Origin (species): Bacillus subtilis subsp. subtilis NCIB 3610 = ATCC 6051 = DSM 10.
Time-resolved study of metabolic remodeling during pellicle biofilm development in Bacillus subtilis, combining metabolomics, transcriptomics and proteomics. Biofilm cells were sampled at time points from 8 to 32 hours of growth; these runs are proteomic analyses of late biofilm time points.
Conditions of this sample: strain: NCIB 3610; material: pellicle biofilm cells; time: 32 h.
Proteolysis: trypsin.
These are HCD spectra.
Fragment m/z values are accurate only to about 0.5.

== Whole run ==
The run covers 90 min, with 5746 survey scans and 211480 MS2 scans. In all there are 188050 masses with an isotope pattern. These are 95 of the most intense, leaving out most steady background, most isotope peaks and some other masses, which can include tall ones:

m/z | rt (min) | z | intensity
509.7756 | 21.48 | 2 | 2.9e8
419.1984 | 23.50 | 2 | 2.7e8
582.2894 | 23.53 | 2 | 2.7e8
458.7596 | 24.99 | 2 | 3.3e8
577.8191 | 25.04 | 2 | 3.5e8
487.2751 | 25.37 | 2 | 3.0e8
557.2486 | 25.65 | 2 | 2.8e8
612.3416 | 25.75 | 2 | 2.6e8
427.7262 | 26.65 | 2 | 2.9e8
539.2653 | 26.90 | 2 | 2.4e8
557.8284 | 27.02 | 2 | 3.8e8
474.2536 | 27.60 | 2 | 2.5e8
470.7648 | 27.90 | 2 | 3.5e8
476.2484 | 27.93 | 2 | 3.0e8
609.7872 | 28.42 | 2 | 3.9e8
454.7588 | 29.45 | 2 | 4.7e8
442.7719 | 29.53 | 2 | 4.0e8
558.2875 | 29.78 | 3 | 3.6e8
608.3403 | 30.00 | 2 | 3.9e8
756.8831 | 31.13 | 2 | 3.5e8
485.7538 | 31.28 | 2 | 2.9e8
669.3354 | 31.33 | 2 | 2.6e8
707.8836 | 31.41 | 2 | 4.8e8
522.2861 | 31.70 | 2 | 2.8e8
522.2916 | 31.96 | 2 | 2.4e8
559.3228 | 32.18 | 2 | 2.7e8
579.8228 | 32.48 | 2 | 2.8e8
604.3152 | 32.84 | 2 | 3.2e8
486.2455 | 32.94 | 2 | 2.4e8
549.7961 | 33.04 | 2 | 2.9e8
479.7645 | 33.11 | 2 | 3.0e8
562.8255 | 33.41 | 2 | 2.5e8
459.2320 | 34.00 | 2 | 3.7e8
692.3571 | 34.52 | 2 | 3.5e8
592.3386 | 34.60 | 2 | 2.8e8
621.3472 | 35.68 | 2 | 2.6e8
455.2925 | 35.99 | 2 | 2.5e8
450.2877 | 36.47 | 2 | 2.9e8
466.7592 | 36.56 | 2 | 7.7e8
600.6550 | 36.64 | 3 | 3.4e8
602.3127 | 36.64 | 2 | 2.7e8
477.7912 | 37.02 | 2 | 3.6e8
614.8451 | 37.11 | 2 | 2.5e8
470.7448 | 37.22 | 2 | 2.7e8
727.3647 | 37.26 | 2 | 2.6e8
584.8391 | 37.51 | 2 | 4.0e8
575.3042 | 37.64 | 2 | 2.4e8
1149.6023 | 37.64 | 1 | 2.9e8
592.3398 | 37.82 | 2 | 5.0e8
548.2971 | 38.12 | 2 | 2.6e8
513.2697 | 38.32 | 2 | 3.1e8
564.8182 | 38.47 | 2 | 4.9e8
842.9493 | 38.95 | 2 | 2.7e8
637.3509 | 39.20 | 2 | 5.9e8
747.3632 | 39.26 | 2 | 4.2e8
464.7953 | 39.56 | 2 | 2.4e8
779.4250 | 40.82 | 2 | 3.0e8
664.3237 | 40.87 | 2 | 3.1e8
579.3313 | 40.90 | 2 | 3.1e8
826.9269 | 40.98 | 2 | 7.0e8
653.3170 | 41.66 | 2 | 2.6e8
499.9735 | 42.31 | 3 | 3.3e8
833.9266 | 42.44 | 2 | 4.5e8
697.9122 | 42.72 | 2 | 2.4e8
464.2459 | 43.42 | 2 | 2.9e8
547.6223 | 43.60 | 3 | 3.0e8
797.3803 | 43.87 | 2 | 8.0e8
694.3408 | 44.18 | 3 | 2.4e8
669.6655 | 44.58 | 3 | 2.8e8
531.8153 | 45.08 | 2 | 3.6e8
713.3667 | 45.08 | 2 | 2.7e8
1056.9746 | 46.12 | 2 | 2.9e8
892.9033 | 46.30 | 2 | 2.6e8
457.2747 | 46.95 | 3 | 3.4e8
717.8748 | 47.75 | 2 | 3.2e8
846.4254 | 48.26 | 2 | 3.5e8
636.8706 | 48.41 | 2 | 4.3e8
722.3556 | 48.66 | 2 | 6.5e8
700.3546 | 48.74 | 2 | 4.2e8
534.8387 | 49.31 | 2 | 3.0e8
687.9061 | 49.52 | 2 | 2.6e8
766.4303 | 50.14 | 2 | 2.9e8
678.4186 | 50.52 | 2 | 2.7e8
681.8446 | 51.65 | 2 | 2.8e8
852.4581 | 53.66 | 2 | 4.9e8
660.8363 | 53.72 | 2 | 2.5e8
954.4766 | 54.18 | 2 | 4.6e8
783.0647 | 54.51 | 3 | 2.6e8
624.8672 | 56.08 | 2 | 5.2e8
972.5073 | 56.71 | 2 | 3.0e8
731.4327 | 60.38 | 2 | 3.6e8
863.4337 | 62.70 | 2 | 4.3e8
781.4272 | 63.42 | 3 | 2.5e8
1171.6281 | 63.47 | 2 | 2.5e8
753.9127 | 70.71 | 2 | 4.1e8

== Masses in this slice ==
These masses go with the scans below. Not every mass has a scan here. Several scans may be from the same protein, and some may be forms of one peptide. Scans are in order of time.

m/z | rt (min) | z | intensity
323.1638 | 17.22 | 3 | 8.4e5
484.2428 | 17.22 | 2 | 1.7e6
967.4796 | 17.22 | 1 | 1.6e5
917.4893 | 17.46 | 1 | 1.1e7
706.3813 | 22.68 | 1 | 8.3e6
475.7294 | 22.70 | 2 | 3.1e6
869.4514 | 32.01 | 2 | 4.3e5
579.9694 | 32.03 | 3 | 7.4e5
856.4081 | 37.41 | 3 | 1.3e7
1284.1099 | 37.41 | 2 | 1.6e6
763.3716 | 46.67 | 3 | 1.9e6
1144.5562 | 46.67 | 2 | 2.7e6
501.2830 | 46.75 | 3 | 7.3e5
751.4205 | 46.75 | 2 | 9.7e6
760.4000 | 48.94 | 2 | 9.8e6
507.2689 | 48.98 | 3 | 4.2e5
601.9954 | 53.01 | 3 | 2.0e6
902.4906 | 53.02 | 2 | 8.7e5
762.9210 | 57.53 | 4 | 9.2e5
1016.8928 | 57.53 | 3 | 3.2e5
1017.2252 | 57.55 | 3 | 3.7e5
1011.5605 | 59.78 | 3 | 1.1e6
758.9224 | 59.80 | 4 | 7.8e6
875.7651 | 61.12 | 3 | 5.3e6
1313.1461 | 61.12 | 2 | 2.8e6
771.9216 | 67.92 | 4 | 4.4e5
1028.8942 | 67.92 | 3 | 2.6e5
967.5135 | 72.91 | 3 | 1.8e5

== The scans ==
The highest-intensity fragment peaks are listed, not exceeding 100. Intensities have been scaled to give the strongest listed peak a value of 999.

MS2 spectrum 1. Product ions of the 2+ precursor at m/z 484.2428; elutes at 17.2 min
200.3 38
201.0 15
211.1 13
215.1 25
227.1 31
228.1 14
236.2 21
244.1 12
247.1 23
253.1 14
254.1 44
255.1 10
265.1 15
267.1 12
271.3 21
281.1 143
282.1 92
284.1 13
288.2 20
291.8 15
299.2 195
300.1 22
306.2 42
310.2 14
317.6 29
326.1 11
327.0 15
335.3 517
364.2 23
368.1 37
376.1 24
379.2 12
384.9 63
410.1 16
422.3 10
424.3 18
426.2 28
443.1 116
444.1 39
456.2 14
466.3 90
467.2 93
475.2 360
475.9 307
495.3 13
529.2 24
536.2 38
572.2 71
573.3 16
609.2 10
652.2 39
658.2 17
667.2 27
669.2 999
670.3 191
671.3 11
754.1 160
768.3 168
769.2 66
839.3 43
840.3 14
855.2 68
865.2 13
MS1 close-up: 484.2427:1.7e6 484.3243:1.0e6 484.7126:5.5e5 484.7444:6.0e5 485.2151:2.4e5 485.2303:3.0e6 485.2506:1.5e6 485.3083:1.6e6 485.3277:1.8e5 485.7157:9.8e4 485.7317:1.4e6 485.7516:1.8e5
Possible identities: {"QAVPEHMR": "99%"}
From: N-acetylcysteine deacetylase (scmP, P54955)
Ion assignments: a3 271.3, b3-H2O 281.1, b3 299.2, y2 306.2, y5++ 335.3, y3-NH3 426.2, y3 443.1, y3 iso1 444.1, prec-H2O++ 475.2, y4 572.2, y4 iso1 573.3, y5-NH3 652.2, y5 669.2, y5 iso1 670.3, y6 768.3, y6 iso1 769.2, y7 839.3, y7 iso1 840.3

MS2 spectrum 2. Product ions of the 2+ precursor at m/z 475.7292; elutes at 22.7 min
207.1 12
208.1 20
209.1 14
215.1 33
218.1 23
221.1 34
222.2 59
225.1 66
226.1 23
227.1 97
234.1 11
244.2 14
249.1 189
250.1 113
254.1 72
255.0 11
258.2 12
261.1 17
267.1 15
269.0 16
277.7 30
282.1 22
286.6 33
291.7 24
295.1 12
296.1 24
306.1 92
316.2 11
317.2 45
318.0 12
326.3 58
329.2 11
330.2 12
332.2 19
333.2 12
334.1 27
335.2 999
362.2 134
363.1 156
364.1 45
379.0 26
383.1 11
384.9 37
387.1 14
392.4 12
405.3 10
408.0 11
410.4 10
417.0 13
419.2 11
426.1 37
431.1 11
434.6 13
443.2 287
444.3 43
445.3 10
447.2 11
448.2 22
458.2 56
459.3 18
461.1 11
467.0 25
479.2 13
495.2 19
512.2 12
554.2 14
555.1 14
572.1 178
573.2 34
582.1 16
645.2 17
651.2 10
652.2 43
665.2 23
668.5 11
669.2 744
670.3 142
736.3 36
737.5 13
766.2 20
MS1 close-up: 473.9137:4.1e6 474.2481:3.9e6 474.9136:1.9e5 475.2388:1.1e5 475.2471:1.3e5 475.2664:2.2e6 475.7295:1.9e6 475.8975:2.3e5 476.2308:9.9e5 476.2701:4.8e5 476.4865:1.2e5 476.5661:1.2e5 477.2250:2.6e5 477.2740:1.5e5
Relative to scan 1, this peptide measures about 17.03 Da lighter. The peaks in common include that scan's y2, y3, y4, y5 and y5++. Shifted by that mass: that scan's b3 to 282.1.
Possible identities: {"[Gln->pyro-Glu]-QAVPEHMR": "98%"}
From: N-acetylcysteine deacetylase (scmP, P54955)
Ion assignments: a3 254.1, b3 282.1, y4++ 286.6, y2 306.1, y5++ 335.2, b4-NH3 362.2, b4 379.0, y3-NH3 426.1, y3 443.2, y3 iso1 444.3, y4 572.1, y4 iso1 573.2, y5-NH3 652.2, y5 669.2, y5 iso1 670.3

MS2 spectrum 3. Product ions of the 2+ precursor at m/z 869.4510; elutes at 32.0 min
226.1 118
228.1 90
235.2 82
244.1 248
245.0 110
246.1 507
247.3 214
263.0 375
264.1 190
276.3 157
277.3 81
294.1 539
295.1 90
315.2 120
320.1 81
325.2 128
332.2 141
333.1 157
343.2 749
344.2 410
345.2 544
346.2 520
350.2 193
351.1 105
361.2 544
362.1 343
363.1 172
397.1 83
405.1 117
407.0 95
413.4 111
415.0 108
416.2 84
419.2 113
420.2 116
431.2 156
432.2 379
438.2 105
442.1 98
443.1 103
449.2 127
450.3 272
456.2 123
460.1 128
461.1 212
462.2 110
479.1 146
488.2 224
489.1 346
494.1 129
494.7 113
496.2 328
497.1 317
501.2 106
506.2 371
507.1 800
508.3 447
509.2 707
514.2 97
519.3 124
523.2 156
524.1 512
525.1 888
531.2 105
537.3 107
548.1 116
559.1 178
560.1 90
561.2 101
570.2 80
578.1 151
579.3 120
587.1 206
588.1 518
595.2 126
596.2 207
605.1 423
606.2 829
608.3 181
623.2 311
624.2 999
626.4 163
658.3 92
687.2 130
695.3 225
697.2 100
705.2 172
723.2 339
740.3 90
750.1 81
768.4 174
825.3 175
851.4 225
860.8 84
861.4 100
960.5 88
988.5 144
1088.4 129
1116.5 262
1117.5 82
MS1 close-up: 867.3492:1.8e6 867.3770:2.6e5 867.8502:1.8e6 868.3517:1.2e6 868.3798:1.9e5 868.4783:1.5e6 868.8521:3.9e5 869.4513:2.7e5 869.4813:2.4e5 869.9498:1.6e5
Possible identities: {"RVAEGIAAGYGAQAEFK": "99%"}
From: N-acetylcysteine deacetylase (scmP, P54955)
Ion assignments: a2 228.1, y2 294.1, b4-H2O 438.2, b4 456.2, y4 494.1, b5-NH3 496.2, b6-H2O 608.3, b6 626.4, b8 768.4, b9 825.3, b10 988.5, b12 1116.5, b12 iso1 1117.5

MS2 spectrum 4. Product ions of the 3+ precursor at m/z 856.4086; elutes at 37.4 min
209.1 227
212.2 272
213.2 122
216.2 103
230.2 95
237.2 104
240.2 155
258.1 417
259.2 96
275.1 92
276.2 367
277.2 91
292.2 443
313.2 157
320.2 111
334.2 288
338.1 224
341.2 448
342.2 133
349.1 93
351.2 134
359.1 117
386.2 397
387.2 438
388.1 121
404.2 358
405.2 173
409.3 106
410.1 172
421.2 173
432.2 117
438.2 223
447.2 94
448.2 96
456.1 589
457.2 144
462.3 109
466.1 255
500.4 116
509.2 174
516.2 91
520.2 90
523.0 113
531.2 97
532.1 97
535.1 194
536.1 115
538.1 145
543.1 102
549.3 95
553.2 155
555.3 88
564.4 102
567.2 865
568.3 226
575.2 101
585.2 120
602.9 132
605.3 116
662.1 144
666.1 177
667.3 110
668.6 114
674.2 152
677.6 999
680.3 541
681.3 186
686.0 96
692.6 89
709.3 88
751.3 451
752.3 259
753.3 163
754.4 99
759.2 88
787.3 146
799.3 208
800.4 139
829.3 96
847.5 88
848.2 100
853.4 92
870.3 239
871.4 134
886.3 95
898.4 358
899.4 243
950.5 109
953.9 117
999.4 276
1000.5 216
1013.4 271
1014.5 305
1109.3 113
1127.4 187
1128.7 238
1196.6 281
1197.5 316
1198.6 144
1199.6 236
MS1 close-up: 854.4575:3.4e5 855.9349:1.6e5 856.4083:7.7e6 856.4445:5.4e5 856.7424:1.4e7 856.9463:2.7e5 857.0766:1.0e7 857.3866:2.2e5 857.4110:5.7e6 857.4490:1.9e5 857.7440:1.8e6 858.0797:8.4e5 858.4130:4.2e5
Possible identities: {"LGYQTVHAEQSPGGEDFALYQEK": "99%"}
From: N-acetylcysteine deacetylase (scmP, P54955)
Ion assignments: y2 276.2, b3 334.2, y3-NH3 387.2, y3-NH3 iso1 388.1, y3 404.2, b4 462.3, b9++ 500.4, y4-H2O 549.3, b10++ 564.4, y4 567.2, y4 iso1 568.3, y12++ 677.6, y5 680.3, y5 iso1 681.3, y6 751.3, y6 iso1 752.3, b7 799.3, b7 iso1 800.4, b8 870.3, b8 iso1 871.4, y7 898.4, y7 iso1 899.4, b9 999.4, b9 iso1 1000.5, y8 1013.4, b10 1127.4, b11-H2O 1196.6, y10 1199.6

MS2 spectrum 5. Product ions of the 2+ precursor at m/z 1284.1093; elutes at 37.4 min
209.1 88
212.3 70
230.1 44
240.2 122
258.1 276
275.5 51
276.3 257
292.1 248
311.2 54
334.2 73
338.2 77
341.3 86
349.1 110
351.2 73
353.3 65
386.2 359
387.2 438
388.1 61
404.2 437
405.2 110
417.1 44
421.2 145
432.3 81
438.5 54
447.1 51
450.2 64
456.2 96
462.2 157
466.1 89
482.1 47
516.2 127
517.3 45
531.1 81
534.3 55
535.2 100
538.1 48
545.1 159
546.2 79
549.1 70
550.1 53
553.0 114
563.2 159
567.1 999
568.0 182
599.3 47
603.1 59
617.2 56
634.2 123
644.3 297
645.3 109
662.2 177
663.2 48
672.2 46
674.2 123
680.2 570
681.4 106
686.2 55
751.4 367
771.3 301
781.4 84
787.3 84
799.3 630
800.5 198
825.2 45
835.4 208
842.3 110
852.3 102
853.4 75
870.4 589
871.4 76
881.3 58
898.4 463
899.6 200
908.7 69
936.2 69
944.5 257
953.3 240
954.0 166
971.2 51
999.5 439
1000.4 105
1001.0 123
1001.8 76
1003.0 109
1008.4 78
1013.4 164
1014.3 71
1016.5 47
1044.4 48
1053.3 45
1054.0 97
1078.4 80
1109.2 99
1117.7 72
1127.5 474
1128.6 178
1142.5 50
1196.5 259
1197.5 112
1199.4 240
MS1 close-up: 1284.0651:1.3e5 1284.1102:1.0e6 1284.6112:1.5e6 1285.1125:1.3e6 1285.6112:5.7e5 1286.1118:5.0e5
The same neutral mass as scan 4, in a different charge state and at about the same time. Recurring here: that scan's b9, b10, y3, y4, y5, y6, y7 and y8.
Possible identities: {"LGYQTVHAEQSPGGEDFALYQEK": "99%"}
From: N-acetylcysteine deacetylase (scmP, P54955)
Ion assignments: y2-H2O 258.1, b3 334.2, y3-H2O 386.2, y3-NH3 387.2, y3-NH3 iso1 388.1, y3 404.2, y3 iso1 405.2, b4 462.2, a5 535.2, b5-H2O 545.1, b5 563.2, y4 567.1, y4 iso1 568.0, a6 634.2, b6-H2O 644.3, b6 662.2, b6 iso1 663.2, y5 680.2, y5 iso1 681.4, y6 751.4, b7-H2O 781.4, b7 799.3, b7 iso1 800.5, b16++ 835.4, a8 842.3, b8 870.4, b8 iso1 871.4, y7-NH3 881.3, y7 898.4, b18++ or y17-H2O++ 944.5, b9 999.5, b9 iso1 1000.4, y18++ 1003.0, y8 1013.4, y8 iso1 1014.3, b10 1127.5, b10 iso1 1128.6, y9 1142.5, b11-H2O 1196.5, y10 or y21++ 1199.4

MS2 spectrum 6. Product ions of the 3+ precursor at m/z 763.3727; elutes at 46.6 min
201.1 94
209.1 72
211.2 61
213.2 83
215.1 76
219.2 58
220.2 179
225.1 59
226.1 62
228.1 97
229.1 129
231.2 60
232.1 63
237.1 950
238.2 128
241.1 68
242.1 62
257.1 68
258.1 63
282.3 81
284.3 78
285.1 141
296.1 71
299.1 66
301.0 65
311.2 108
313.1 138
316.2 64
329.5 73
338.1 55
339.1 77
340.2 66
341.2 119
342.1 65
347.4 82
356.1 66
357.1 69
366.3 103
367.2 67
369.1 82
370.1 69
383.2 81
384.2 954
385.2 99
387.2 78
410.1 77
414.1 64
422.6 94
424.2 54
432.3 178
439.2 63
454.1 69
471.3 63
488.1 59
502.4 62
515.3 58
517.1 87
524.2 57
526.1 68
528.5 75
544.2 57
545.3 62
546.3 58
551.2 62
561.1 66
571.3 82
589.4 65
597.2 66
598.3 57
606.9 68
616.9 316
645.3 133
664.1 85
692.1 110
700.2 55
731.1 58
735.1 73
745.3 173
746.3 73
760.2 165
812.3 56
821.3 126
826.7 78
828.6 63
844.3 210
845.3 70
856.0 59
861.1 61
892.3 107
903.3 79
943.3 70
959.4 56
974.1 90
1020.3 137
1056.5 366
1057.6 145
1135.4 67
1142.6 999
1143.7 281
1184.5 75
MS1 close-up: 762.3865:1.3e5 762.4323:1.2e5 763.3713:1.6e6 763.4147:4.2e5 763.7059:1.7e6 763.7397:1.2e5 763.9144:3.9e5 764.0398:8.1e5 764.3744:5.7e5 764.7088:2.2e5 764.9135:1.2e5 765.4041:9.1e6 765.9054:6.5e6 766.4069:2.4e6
Possible identities: {"VQAGTSWNVIPDQAEMEGTVR": "99%"}
From: N-acetylcysteine deacetylase (scmP, P54955)
Ion assignments: b2 228.1, b3 299.1, b4 356.1, y4 432.3, b5-H2O 439.2, y5 561.1, y11++ 616.9, y6 692.1, y7 821.3, b8 844.3, b8 iso1 845.3, y8 892.3, b9 943.3, y9 1020.3, b10 1056.5, y10 1135.4

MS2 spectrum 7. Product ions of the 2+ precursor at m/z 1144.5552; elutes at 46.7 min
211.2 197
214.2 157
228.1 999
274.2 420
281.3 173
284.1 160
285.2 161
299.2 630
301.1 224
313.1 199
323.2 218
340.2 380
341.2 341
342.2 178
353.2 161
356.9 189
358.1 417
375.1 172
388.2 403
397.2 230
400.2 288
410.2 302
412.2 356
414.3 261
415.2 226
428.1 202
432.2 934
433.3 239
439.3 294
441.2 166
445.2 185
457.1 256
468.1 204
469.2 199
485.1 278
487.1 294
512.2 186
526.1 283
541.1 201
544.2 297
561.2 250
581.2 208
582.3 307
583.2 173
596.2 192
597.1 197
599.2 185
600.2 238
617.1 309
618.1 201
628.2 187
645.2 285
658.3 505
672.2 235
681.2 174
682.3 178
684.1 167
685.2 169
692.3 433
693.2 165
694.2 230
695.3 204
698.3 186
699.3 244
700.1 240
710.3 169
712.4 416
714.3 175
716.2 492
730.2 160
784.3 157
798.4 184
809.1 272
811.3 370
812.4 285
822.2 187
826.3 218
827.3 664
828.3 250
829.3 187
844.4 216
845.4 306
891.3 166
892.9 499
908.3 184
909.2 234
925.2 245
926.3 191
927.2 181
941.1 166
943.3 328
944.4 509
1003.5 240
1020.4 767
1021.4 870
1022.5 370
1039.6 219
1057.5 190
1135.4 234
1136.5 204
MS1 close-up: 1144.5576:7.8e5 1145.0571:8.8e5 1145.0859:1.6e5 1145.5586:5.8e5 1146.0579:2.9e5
The same neutral mass as scan 6, at another charge and at about the same time. The peaks in common include scan 6's b2, b3, b8, b9, y4, y5, y6 and y9.
Possible identities: {"VQAGTSWNVIPDQAEMEGTVR": "99%"}
From: N-acetylcysteine deacetylase (scmP, P54955)
Ion assignments: b2-NH3 211.2, b2 228.1, y2 274.2, b3 299.2, y3 375.1, y4 432.2, y4 iso1 433.3, b5-H2O 439.3, b5 457.1, b6 544.2, y5 561.2, y6 692.3, y6 iso1 693.2, b7-H2O 712.4, b7 730.2, b8-NH3 827.3, b8-NH3 iso1 828.3, b8 844.4, b9 943.3, y9 1020.4

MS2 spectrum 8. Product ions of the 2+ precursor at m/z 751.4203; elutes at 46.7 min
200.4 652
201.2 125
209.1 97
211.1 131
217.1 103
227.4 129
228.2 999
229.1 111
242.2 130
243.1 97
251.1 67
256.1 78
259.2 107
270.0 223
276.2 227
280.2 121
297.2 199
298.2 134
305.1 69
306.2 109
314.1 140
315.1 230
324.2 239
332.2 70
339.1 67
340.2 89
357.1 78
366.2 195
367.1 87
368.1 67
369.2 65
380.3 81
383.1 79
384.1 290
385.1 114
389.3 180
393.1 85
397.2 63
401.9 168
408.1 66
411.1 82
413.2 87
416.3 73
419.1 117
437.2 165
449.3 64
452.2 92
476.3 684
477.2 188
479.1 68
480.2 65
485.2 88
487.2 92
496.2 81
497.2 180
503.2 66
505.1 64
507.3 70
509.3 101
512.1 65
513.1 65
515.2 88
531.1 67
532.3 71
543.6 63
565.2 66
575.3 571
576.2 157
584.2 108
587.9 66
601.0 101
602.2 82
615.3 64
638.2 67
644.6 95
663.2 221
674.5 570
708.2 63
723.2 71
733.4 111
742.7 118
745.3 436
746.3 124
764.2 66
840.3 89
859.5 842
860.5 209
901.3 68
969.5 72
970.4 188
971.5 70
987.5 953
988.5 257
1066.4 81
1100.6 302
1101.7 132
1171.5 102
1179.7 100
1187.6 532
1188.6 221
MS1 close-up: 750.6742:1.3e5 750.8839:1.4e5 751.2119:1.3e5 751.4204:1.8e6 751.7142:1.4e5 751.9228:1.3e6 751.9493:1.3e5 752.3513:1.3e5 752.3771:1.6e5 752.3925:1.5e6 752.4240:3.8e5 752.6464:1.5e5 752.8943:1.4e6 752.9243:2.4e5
Possible identities: {"NISSLQNAVVSITR": "99%"}
From: N-acetylcysteine deacetylase (scmP, P54955)
Ion assignments: a2 200.4, b2-NH3 211.1, b2 228.2, y2-NH3 259.2, y2 276.2, b3-H2O 297.2, b3 315.1, b4-H2O 384.1, y3 389.3, y4 476.3, y4 iso1 477.2, a5 487.2, b5-H2O 497.2, b5 515.2, y5 575.3, y5 iso1 576.2, a6 615.3, y6 674.5, prec-H2O++ 742.7, y7 745.3, y7 iso1 746.3, y8 859.5, y8 iso1 860.5, y9-H2O 969.5, y9 987.5, y9 iso1 988.5, y10 1100.6, y10 iso1 1101.7, y11 1187.6, y11 iso1 1188.6

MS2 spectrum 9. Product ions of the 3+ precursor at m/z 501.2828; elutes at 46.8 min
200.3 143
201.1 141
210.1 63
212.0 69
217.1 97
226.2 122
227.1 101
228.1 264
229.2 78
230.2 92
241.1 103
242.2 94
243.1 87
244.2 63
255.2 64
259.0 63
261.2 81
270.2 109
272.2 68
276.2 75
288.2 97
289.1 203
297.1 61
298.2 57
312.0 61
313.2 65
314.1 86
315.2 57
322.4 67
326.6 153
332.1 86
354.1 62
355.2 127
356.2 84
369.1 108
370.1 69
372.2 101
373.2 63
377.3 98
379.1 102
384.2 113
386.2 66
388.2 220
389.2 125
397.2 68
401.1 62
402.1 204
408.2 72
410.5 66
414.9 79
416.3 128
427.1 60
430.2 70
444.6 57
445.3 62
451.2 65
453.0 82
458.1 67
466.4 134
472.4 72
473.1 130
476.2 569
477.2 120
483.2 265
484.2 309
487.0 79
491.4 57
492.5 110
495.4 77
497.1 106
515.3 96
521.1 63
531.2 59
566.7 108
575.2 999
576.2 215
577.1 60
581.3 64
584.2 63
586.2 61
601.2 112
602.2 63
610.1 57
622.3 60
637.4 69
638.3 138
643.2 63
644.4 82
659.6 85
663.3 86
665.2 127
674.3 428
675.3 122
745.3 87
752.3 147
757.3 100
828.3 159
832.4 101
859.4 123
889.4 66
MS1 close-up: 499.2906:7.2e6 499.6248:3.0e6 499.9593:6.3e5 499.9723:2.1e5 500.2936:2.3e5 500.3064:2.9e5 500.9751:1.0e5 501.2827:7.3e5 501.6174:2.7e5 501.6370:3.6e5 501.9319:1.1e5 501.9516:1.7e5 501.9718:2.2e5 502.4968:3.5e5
Same neutral mass as scan 8, in a different charge state and at about the same time. Recurring here: that scan's b2, b5, y2, y4, y5, y6, y7 and y8.
Possible identities: {"NISSLQNAVVSITR": "99%"}
From: N-acetylcysteine deacetylase (scmP, P54955)
Ion assignments: b2 228.1, y2-NH3 259.0, y2 276.2, y5++ 288.2, b3-H2O 297.1, y3-NH3 372.2, b7++ 379.1, b4 402.1, y8++ 430.2, y4 476.2, y4 iso1 477.2, b5-H2O 497.1, b5 515.3, y5 575.2, y5 iso1 576.2, y12++ 638.3, b6 643.2, y6 674.3, y6 iso1 675.3, y7 745.3, b7 757.3, b8 828.3, y8 859.4

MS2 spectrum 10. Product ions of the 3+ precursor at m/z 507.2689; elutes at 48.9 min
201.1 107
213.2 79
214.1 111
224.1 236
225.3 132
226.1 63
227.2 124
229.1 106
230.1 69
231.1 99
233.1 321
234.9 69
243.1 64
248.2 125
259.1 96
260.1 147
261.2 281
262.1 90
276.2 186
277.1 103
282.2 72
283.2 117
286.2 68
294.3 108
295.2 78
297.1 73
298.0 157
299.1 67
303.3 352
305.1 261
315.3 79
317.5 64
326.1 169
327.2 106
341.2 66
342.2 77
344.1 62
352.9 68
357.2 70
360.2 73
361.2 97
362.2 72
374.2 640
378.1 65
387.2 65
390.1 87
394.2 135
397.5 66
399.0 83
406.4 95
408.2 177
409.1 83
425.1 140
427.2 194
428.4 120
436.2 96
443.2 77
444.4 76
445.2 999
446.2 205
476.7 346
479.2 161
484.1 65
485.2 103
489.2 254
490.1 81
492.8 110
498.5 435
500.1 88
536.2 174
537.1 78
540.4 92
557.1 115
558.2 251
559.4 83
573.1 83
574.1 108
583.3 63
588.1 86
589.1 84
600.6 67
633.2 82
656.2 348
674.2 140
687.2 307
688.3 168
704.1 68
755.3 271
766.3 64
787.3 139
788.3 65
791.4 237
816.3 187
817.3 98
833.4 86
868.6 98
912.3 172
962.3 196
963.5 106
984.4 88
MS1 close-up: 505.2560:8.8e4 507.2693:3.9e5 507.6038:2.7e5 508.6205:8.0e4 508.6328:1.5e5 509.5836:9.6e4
Possible identities: {"FIFQPAEEIAAGAR": "99%"}
From: N-acetylcysteine deacetylase (scmP, P54955)
Ion assignments: a2 233.1, b2-H2O 243.1, b2 261.2, y3 303.3, y7++ 344.1, y4-NH3 357.2, y4 374.2, b3-H2O 390.1, y5-H2O 427.2, y5 445.2, y5 iso1 446.2, y10++ 492.8, b4 536.2, b4 iso1 537.1, y6 558.2, b10++ 574.1, b5 633.2, y7 or y13++ 687.2, y8 816.3, y8 iso1 817.3, b7 833.4, b8 962.3, b8 iso1 963.5, y10 984.4

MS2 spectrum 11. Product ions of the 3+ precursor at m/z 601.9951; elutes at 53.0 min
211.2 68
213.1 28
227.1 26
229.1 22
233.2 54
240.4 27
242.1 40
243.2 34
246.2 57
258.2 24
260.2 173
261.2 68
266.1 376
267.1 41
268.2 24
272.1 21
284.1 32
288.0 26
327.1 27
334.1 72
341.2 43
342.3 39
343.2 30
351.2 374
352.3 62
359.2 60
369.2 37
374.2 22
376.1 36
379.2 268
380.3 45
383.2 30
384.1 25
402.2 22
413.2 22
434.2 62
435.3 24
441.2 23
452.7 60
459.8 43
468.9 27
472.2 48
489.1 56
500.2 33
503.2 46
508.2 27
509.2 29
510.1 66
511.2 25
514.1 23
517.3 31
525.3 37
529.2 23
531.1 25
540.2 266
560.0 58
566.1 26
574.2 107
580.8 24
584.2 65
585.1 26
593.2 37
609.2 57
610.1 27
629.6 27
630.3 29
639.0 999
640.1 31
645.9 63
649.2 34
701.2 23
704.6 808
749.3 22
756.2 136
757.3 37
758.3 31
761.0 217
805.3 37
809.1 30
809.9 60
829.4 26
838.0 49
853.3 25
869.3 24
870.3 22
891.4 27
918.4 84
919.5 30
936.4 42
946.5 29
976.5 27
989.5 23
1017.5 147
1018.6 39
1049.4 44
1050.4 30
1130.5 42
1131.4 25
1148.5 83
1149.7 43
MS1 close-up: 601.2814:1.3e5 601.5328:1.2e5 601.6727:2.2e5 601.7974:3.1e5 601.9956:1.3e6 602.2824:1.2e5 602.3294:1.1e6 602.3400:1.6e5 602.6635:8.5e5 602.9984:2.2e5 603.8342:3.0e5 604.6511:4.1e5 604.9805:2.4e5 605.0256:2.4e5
Possible identities: {"EGPLMASVDRFEIVIK": "99%"}
From: N-acetylcysteine deacetylase (scmP, P54955)
Ion assignments: y2 260.2, b3-H2O 266.1, b3 284.1, y3 359.2, b4-H2O 379.2, b4-H2O iso1 380.3, y14+++ 540.2, y11++ 639.0, y12++ 704.6, y13++ 761.0

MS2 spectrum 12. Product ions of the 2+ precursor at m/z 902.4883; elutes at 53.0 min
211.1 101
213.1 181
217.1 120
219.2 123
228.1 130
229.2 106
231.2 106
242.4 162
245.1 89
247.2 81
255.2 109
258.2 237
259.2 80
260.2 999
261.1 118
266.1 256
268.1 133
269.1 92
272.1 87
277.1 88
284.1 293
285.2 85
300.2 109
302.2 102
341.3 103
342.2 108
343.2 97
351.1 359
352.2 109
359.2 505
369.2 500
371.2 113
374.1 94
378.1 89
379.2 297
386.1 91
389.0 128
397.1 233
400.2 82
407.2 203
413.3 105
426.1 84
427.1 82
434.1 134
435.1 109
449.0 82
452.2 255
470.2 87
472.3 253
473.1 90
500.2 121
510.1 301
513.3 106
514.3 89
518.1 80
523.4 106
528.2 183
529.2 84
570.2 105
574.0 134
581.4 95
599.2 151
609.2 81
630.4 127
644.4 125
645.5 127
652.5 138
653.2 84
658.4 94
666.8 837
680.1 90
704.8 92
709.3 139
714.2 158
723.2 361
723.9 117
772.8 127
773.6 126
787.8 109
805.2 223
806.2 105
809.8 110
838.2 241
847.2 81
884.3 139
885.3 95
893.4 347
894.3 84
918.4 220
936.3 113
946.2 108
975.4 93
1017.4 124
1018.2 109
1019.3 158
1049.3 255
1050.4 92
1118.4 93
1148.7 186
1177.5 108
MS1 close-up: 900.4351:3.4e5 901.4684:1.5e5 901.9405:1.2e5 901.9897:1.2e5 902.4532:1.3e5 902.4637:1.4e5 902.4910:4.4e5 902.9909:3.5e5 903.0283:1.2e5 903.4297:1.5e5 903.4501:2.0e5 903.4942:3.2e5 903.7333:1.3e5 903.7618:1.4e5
Same neutral mass as scan 11, in a different charge state and at about the same time. Shared peaks include scan 11's b3, y2 and y3.
Possible identities: {"EGPLMASVDRFEIVIK": "99%"}
From: N-acetylcysteine deacetylase (scmP, P54955)
Ion assignments: y2 260.2, b3-H2O 266.1, b3 284.1, y3-NH3 342.2, y3 359.2, a4 369.2, b4-H2O 379.2, y4 472.3, y4 iso1 473.1, a5 500.2, y8++ or b5-H2O 510.1, b5 528.2, b5 iso1 529.2, b6 599.2, b12++ 666.8, b13++ 723.2, prec-H2O++ 893.4

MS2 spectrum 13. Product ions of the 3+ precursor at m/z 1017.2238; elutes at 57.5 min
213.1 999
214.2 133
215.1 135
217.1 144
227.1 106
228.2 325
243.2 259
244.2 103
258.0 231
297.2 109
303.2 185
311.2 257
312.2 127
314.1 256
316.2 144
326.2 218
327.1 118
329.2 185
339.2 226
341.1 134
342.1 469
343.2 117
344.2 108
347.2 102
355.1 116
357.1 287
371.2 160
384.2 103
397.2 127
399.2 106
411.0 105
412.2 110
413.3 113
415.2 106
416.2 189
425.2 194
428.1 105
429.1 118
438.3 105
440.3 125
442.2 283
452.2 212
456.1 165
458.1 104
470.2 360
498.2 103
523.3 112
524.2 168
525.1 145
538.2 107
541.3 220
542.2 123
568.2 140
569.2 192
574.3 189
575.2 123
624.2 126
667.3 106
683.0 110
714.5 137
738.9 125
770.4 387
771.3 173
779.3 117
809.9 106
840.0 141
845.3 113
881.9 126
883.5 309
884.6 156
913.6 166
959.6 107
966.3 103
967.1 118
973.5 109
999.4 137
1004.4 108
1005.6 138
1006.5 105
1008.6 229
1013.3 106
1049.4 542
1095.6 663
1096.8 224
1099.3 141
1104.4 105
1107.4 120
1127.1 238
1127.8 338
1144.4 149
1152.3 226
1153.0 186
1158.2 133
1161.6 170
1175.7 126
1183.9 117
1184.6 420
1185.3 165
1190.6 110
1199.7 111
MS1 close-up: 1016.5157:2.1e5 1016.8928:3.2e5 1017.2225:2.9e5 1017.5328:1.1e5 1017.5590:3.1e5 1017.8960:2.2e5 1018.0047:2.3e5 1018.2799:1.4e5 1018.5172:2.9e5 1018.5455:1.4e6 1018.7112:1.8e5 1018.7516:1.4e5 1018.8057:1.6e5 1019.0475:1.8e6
Possible identities: {"VIEAGVLDGVSAIFGM[Oxidation]HNKPDLPVGTIGVK": "98%"}
From: N-acetylcysteine deacetylase (scmP, P54955) (or a close relative)
Ion assignments: b2 213.1, y2-H2O 228.2, y3 303.2, a3 314.1, b3 342.1, y4-NH3 or b8++ 399.2, y4 416.2, a5 or y9++ 442.2, b5-H2O 452.2, b5 470.2, b6 569.2, y6 574.3, y8 770.4, y8 iso1 771.3, y16++ 840.0, y9 883.5, y9 iso1 884.6, y17++ 913.6, y19++ 1005.6, y20++ 1049.4, y11 1095.6, y11 iso1 1096.8, y22++ 1127.1, y23++ 1184.6

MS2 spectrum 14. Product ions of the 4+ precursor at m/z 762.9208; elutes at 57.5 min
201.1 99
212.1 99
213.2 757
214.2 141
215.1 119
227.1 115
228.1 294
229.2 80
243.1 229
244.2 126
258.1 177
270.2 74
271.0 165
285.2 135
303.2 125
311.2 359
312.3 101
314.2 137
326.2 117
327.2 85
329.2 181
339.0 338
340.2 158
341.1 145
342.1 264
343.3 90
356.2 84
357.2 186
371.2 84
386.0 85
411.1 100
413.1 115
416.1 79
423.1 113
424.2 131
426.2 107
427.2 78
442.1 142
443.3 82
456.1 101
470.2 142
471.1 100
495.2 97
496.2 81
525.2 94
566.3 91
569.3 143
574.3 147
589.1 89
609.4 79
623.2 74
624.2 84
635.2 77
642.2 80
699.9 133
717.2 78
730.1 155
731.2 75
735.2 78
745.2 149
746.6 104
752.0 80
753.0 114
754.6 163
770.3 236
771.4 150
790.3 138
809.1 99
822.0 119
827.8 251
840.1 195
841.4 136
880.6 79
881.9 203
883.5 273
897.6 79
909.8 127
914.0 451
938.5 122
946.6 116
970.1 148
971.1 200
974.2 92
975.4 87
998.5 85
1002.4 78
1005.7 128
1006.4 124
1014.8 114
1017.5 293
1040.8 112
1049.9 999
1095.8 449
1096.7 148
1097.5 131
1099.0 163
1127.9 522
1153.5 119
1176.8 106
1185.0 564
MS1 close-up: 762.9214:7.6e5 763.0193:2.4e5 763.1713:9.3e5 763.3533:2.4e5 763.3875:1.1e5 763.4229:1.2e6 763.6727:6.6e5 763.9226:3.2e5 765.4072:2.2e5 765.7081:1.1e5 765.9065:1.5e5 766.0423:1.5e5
Possible identities: {"VLEAGVLNGVSAIFGM[Oxidation]HNKPDLPVGTIGVK": "99%"}
From: N-acetylcysteine deacetylase (scmP, P54955)
Ion assignments: b2 213.2, y2-H2O 228.1, y3 303.2, a3 314.2, b3 342.1, b4 413.1, y4 416.1, b5 470.2, b6 569.3, y6 574.3, y17+++ 609.4, y8 770.3, y8 iso1 771.4, y16++ 840.1, y9 883.5, y18++ 970.1, y10 998.5, y19++ 1005.7, y11 1095.8, y11 iso1 1096.7

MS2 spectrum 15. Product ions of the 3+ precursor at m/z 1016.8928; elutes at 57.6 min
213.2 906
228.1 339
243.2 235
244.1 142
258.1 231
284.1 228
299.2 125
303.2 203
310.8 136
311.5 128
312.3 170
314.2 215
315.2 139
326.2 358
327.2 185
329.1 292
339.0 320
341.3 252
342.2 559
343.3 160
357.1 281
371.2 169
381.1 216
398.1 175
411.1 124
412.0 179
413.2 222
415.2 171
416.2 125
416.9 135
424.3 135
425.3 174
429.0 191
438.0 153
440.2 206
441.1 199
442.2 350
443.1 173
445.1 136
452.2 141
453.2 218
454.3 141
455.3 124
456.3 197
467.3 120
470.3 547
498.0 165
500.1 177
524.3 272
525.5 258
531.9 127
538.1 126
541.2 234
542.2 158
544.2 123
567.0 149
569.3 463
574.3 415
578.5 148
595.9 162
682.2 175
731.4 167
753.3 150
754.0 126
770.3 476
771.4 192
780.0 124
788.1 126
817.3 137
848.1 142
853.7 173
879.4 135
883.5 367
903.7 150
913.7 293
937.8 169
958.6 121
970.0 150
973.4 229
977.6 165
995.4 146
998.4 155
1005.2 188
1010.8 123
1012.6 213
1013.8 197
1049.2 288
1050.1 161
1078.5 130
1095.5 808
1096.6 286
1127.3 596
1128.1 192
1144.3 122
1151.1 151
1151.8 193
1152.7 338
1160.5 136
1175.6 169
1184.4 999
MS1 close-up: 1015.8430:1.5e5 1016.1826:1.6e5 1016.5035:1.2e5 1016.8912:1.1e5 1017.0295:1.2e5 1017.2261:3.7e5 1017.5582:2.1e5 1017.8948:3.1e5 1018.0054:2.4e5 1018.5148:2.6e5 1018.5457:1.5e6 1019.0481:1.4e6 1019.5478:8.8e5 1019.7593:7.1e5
Same neutral mass as scan 14, at another charge and at about the same time. The peaks in common include that scan's b6, y3, y6, y8, y9, y10, y11 and y18++.
Possible identities: {"VLEAGVLNGVSAIFGM[Oxidation]HNKPDLPVGTIGVK": "99%"}
From: N-acetylcysteine deacetylase (scmP, P54955)
Ion assignments: b2 213.2, y2-H2O 228.1, y3 303.2, a3 314.2, b3 342.2, b4 413.2, y9++ or a5 442.2, b5-H2O 452.2, b5 470.3, b6 569.3, y6 574.3, y8 770.3, y8 iso1 771.4, b16++ 788.1, y9 883.5, y17++ or b18++ 913.7, y18++ 970.0, b19++ 977.6, y10 998.4, y20++ 1049.2, y11 1095.5, y11 iso1 1096.6, y22++ 1127.3, y23++ 1184.4

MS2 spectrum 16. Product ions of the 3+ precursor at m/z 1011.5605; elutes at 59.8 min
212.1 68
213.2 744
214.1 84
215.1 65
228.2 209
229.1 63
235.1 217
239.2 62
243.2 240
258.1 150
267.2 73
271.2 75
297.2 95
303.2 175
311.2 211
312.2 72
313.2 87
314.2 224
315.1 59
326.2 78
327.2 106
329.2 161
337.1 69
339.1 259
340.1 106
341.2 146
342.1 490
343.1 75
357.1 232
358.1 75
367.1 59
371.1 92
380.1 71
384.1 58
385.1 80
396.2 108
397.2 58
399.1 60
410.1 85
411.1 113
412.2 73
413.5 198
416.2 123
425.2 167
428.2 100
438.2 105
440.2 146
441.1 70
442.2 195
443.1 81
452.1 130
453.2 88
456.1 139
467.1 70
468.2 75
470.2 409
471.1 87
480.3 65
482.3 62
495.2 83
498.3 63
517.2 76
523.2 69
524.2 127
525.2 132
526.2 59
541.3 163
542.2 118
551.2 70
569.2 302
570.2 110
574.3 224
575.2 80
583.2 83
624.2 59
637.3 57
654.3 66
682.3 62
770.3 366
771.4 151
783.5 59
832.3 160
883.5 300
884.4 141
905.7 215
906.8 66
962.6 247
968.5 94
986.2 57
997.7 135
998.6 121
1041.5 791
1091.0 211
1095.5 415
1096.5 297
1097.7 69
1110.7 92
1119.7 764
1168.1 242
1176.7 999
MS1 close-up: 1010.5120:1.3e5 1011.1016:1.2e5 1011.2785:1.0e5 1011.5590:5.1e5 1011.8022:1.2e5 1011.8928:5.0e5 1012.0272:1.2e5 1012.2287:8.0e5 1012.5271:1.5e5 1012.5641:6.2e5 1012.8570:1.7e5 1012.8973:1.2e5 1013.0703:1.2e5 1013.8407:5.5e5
Relative to scan 14, this peptide measures about 15.99 Da lighter. Shared peaks include that scan's b5, b6, y3, y4, y6, y8, y9 and y11. Shifted by that mass, divided by the ion's charge: scan 14's y19++ to 997.7.
Possible identities: {"VLEAGVLNGVSAIFGMHNKPDLPVGTIGVK": "99%"}
From: N-acetylcysteine deacetylase (scmP, P54955)
Ion assignments: b2 213.2, y3 303.2, a3 314.2, y7++ 337.1, b3 342.1, y4 416.2, a5 or y9++ 442.2, b5-H2O 452.1, b5 470.2, b5 iso1 471.1, y5 517.2, a6 541.3, b6-H2O 551.2, b6 569.2, b6 iso1 570.2, y6 574.3, y6 iso1 575.2, b7 682.3, y8 770.3, y8 iso1 771.4, y9 883.5, y9 iso1 884.4, y17++ or b18++ 905.7, y19++ 997.7, y20++ 1041.5, y21++ 1091.0, y11 1095.5, y11 iso1 1096.5

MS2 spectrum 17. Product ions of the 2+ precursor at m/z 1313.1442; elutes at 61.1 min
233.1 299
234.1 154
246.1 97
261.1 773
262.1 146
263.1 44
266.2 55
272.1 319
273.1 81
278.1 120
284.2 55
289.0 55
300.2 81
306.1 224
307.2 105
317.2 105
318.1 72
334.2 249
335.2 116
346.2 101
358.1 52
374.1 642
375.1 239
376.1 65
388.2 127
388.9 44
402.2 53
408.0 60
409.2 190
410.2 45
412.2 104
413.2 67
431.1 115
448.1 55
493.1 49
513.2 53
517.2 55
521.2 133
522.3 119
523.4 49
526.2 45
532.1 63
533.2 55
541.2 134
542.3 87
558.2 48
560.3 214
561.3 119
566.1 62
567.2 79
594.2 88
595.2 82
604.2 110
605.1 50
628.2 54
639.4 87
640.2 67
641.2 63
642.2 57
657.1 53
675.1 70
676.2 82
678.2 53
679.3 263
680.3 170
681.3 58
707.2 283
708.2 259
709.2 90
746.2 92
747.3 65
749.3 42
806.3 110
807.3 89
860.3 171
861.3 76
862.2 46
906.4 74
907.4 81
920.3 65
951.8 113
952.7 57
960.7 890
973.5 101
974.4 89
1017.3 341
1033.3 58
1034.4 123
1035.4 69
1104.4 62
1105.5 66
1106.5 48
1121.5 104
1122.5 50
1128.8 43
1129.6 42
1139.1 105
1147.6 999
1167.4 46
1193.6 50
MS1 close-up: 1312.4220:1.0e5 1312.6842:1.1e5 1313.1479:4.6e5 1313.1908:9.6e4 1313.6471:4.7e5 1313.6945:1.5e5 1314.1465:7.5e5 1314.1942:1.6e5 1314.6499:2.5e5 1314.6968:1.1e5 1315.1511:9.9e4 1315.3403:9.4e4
Possible identities: {"WFPYLPSVQNDGTFLNAASEAAAR": "90%"}
From: N-acetylcysteine deacetylase (scmP, P54955)
Ion assignments: y2 246.1, a2 306.1, y3 317.2, b2 334.2, y4 388.2, b3 431.1, y5 517.2, a4 566.1, b4 594.2, y6 604.2, y6 iso1 605.1, a5 679.3, b5 707.2, y8 746.2, y9 860.3, y9 iso1 861.3, y10 973.5

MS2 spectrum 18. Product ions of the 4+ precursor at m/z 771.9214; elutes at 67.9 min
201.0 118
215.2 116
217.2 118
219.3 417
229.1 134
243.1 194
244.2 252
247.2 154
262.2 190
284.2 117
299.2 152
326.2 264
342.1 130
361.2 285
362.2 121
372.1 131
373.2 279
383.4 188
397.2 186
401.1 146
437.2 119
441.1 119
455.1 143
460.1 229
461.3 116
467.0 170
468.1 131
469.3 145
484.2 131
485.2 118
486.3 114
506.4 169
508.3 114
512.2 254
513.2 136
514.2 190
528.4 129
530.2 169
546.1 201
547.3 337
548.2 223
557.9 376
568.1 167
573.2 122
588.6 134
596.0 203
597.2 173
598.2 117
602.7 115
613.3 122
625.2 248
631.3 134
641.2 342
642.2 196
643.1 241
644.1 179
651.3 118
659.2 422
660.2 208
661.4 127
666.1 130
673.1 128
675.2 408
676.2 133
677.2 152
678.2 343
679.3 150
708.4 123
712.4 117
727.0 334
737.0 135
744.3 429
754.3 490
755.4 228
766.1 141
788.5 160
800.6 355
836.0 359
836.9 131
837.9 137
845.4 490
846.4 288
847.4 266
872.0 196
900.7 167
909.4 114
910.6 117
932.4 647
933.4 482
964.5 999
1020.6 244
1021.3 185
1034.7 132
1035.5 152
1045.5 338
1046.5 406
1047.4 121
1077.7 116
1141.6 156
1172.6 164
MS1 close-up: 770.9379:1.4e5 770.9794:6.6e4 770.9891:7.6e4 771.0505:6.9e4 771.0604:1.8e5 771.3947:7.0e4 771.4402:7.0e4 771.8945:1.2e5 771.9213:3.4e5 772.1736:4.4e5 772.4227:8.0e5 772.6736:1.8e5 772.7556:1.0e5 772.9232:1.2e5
Possible identities: {"GKGGHAGIPNNSIDPIAAAGQIISGLQSVVSR": "99%"}
From: N-acetylcysteine deacetylase (scmP, P54955)
Ion assignments: b5++ 219.3, b3 243.1, y2 262.2, y3 361.2, b5 437.2, y4 460.1, y5-NH3 530.2, y5 547.3, b18+++ 557.9, y6 675.2, y6 iso1 676.2, b8 678.2, b8 iso1 679.3, y7 788.5, b17++ 800.6, b18++ or y17++ 836.0, y8 845.4, y8 iso1 846.4, y9 932.4, y9 iso1 933.4, b21++ 964.5, b22++ 1020.6, y10 1045.5, y11-NH3 1141.6

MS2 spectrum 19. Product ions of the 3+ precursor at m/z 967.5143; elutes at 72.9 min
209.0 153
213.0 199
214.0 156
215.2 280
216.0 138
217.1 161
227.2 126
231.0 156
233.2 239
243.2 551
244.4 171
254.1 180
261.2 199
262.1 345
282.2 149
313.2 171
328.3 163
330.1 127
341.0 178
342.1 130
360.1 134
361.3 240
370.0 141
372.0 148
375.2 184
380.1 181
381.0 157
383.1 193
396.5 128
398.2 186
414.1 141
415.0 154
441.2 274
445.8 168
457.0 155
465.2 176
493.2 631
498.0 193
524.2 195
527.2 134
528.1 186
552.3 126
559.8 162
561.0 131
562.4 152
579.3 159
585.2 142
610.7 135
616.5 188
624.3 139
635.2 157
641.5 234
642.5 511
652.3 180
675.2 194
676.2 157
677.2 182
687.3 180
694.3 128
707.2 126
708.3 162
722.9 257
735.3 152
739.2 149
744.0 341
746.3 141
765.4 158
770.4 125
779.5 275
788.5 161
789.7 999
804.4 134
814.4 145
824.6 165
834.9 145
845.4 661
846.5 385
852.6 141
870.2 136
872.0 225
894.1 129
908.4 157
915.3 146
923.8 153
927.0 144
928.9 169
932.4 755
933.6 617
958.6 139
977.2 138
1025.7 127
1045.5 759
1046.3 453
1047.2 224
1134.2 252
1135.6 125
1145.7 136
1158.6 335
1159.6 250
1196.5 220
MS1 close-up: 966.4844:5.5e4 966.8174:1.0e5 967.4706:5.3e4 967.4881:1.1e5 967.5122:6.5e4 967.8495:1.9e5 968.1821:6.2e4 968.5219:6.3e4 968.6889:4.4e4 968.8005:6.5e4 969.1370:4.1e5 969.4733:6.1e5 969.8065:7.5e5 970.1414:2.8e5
Possible identities: {"GGHAGIPN[Deamidated]NSIDPIAAAGQIISGLQSVVSR": "45%", "GGHAGIPNN[Deamidated]SIDPIAAAGQIISGLQSVVSR": "45%"}
From: N-acetylcysteine deacetylase (scmP, P54955)
Ion assignments under the best match: y2 262.1, y3 361.3, b5 380.1, b6 493.2, b16++ 744.0, y7 788.5, y8 845.4, y8 iso1 846.5, b19++ 872.0, y9 932.4, y10 1045.5, y11 1158.6, y11 iso1 1159.6

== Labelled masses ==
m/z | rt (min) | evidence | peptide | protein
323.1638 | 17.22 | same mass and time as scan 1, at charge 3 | QAVPEHMR | scmP
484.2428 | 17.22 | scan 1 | QAVPEHMR | scmP
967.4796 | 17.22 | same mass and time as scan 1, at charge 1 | QAVPEHMR | scmP
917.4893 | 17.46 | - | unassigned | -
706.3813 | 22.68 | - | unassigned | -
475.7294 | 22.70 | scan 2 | [Gln->pyro-Glu]-QAVPEHMR | scmP
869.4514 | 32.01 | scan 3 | RVAEGIAAGYGAQAEFK | scmP
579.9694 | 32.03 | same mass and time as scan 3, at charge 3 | RVAEGIAAGYGAQAEFK | scmP
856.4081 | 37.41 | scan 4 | LGYQTVHAEQSPGGEDFALYQEK | scmP
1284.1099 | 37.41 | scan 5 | LGYQTVHAEQSPGGEDFALYQEK | scmP
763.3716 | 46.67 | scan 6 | VQAGTSWNVIPDQAEMEGTVR | scmP
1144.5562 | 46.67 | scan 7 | VQAGTSWNVIPDQAEMEGTVR | scmP
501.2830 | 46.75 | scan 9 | NISSLQNAVVSITR | scmP
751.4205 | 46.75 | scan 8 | NISSLQNAVVSITR | scmP
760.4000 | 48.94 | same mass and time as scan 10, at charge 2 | FIFQPAEEIAAGAR | scmP
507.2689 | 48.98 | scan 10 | FIFQPAEEIAAGAR | scmP
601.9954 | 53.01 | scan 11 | EGPLMASVDRFEIVIK | scmP
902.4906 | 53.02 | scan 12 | EGPLMASVDRFEIVIK | scmP
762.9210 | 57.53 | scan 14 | VLEAGVLNGVSAIFGM[Oxidation]HNKPDLPVGTIGVK | scmP
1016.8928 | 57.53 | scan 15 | VLEAGVLNGVSAIFGM[Oxidation]HNKPDLPVGTIGVK | scmP
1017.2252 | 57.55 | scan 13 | VIEAGVLDGVSAIFGM[Oxidation]HNKPDLPVGTIGVK | scmP (or a close relative)
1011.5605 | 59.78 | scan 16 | VLEAGVLNGVSAIFGMHNKPDLPVGTIGVK | scmP
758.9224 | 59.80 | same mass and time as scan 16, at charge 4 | VLEAGVLNGVSAIFGMHNKPDLPVGTIGVK | scmP
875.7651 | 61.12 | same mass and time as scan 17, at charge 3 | WFPYLPSVQNDGTFLNAASEAAAR | scmP
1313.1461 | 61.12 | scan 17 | WFPYLPSVQNDGTFLNAASEAAAR | scmP
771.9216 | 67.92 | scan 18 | GKGGHAGIPNNSIDPIAAAGQIISGLQSVVSR | scmP
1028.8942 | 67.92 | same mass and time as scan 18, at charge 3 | GKGGHAGIPNNSIDPIAAAGQIISGLQSVVSR | scmP
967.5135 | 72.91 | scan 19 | GGHAGIPN[Deamidated]NSIDPIAAAGQIISGLQSVVSR (site uncertain) | scmP

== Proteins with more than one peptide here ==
- Scans 1, 2, 3, 4, 5, 6, 7, 8, 9, 10, 11, 12, 13, 14, 15, 16, 17, 18 and 19: 12 peptides of N-acetylcysteine deacetylase (scmP, P54955). These scans cover residues 127-140, 142-254 and 262-333 of its 380 residues. 1 of the peptides could also come from a close relative.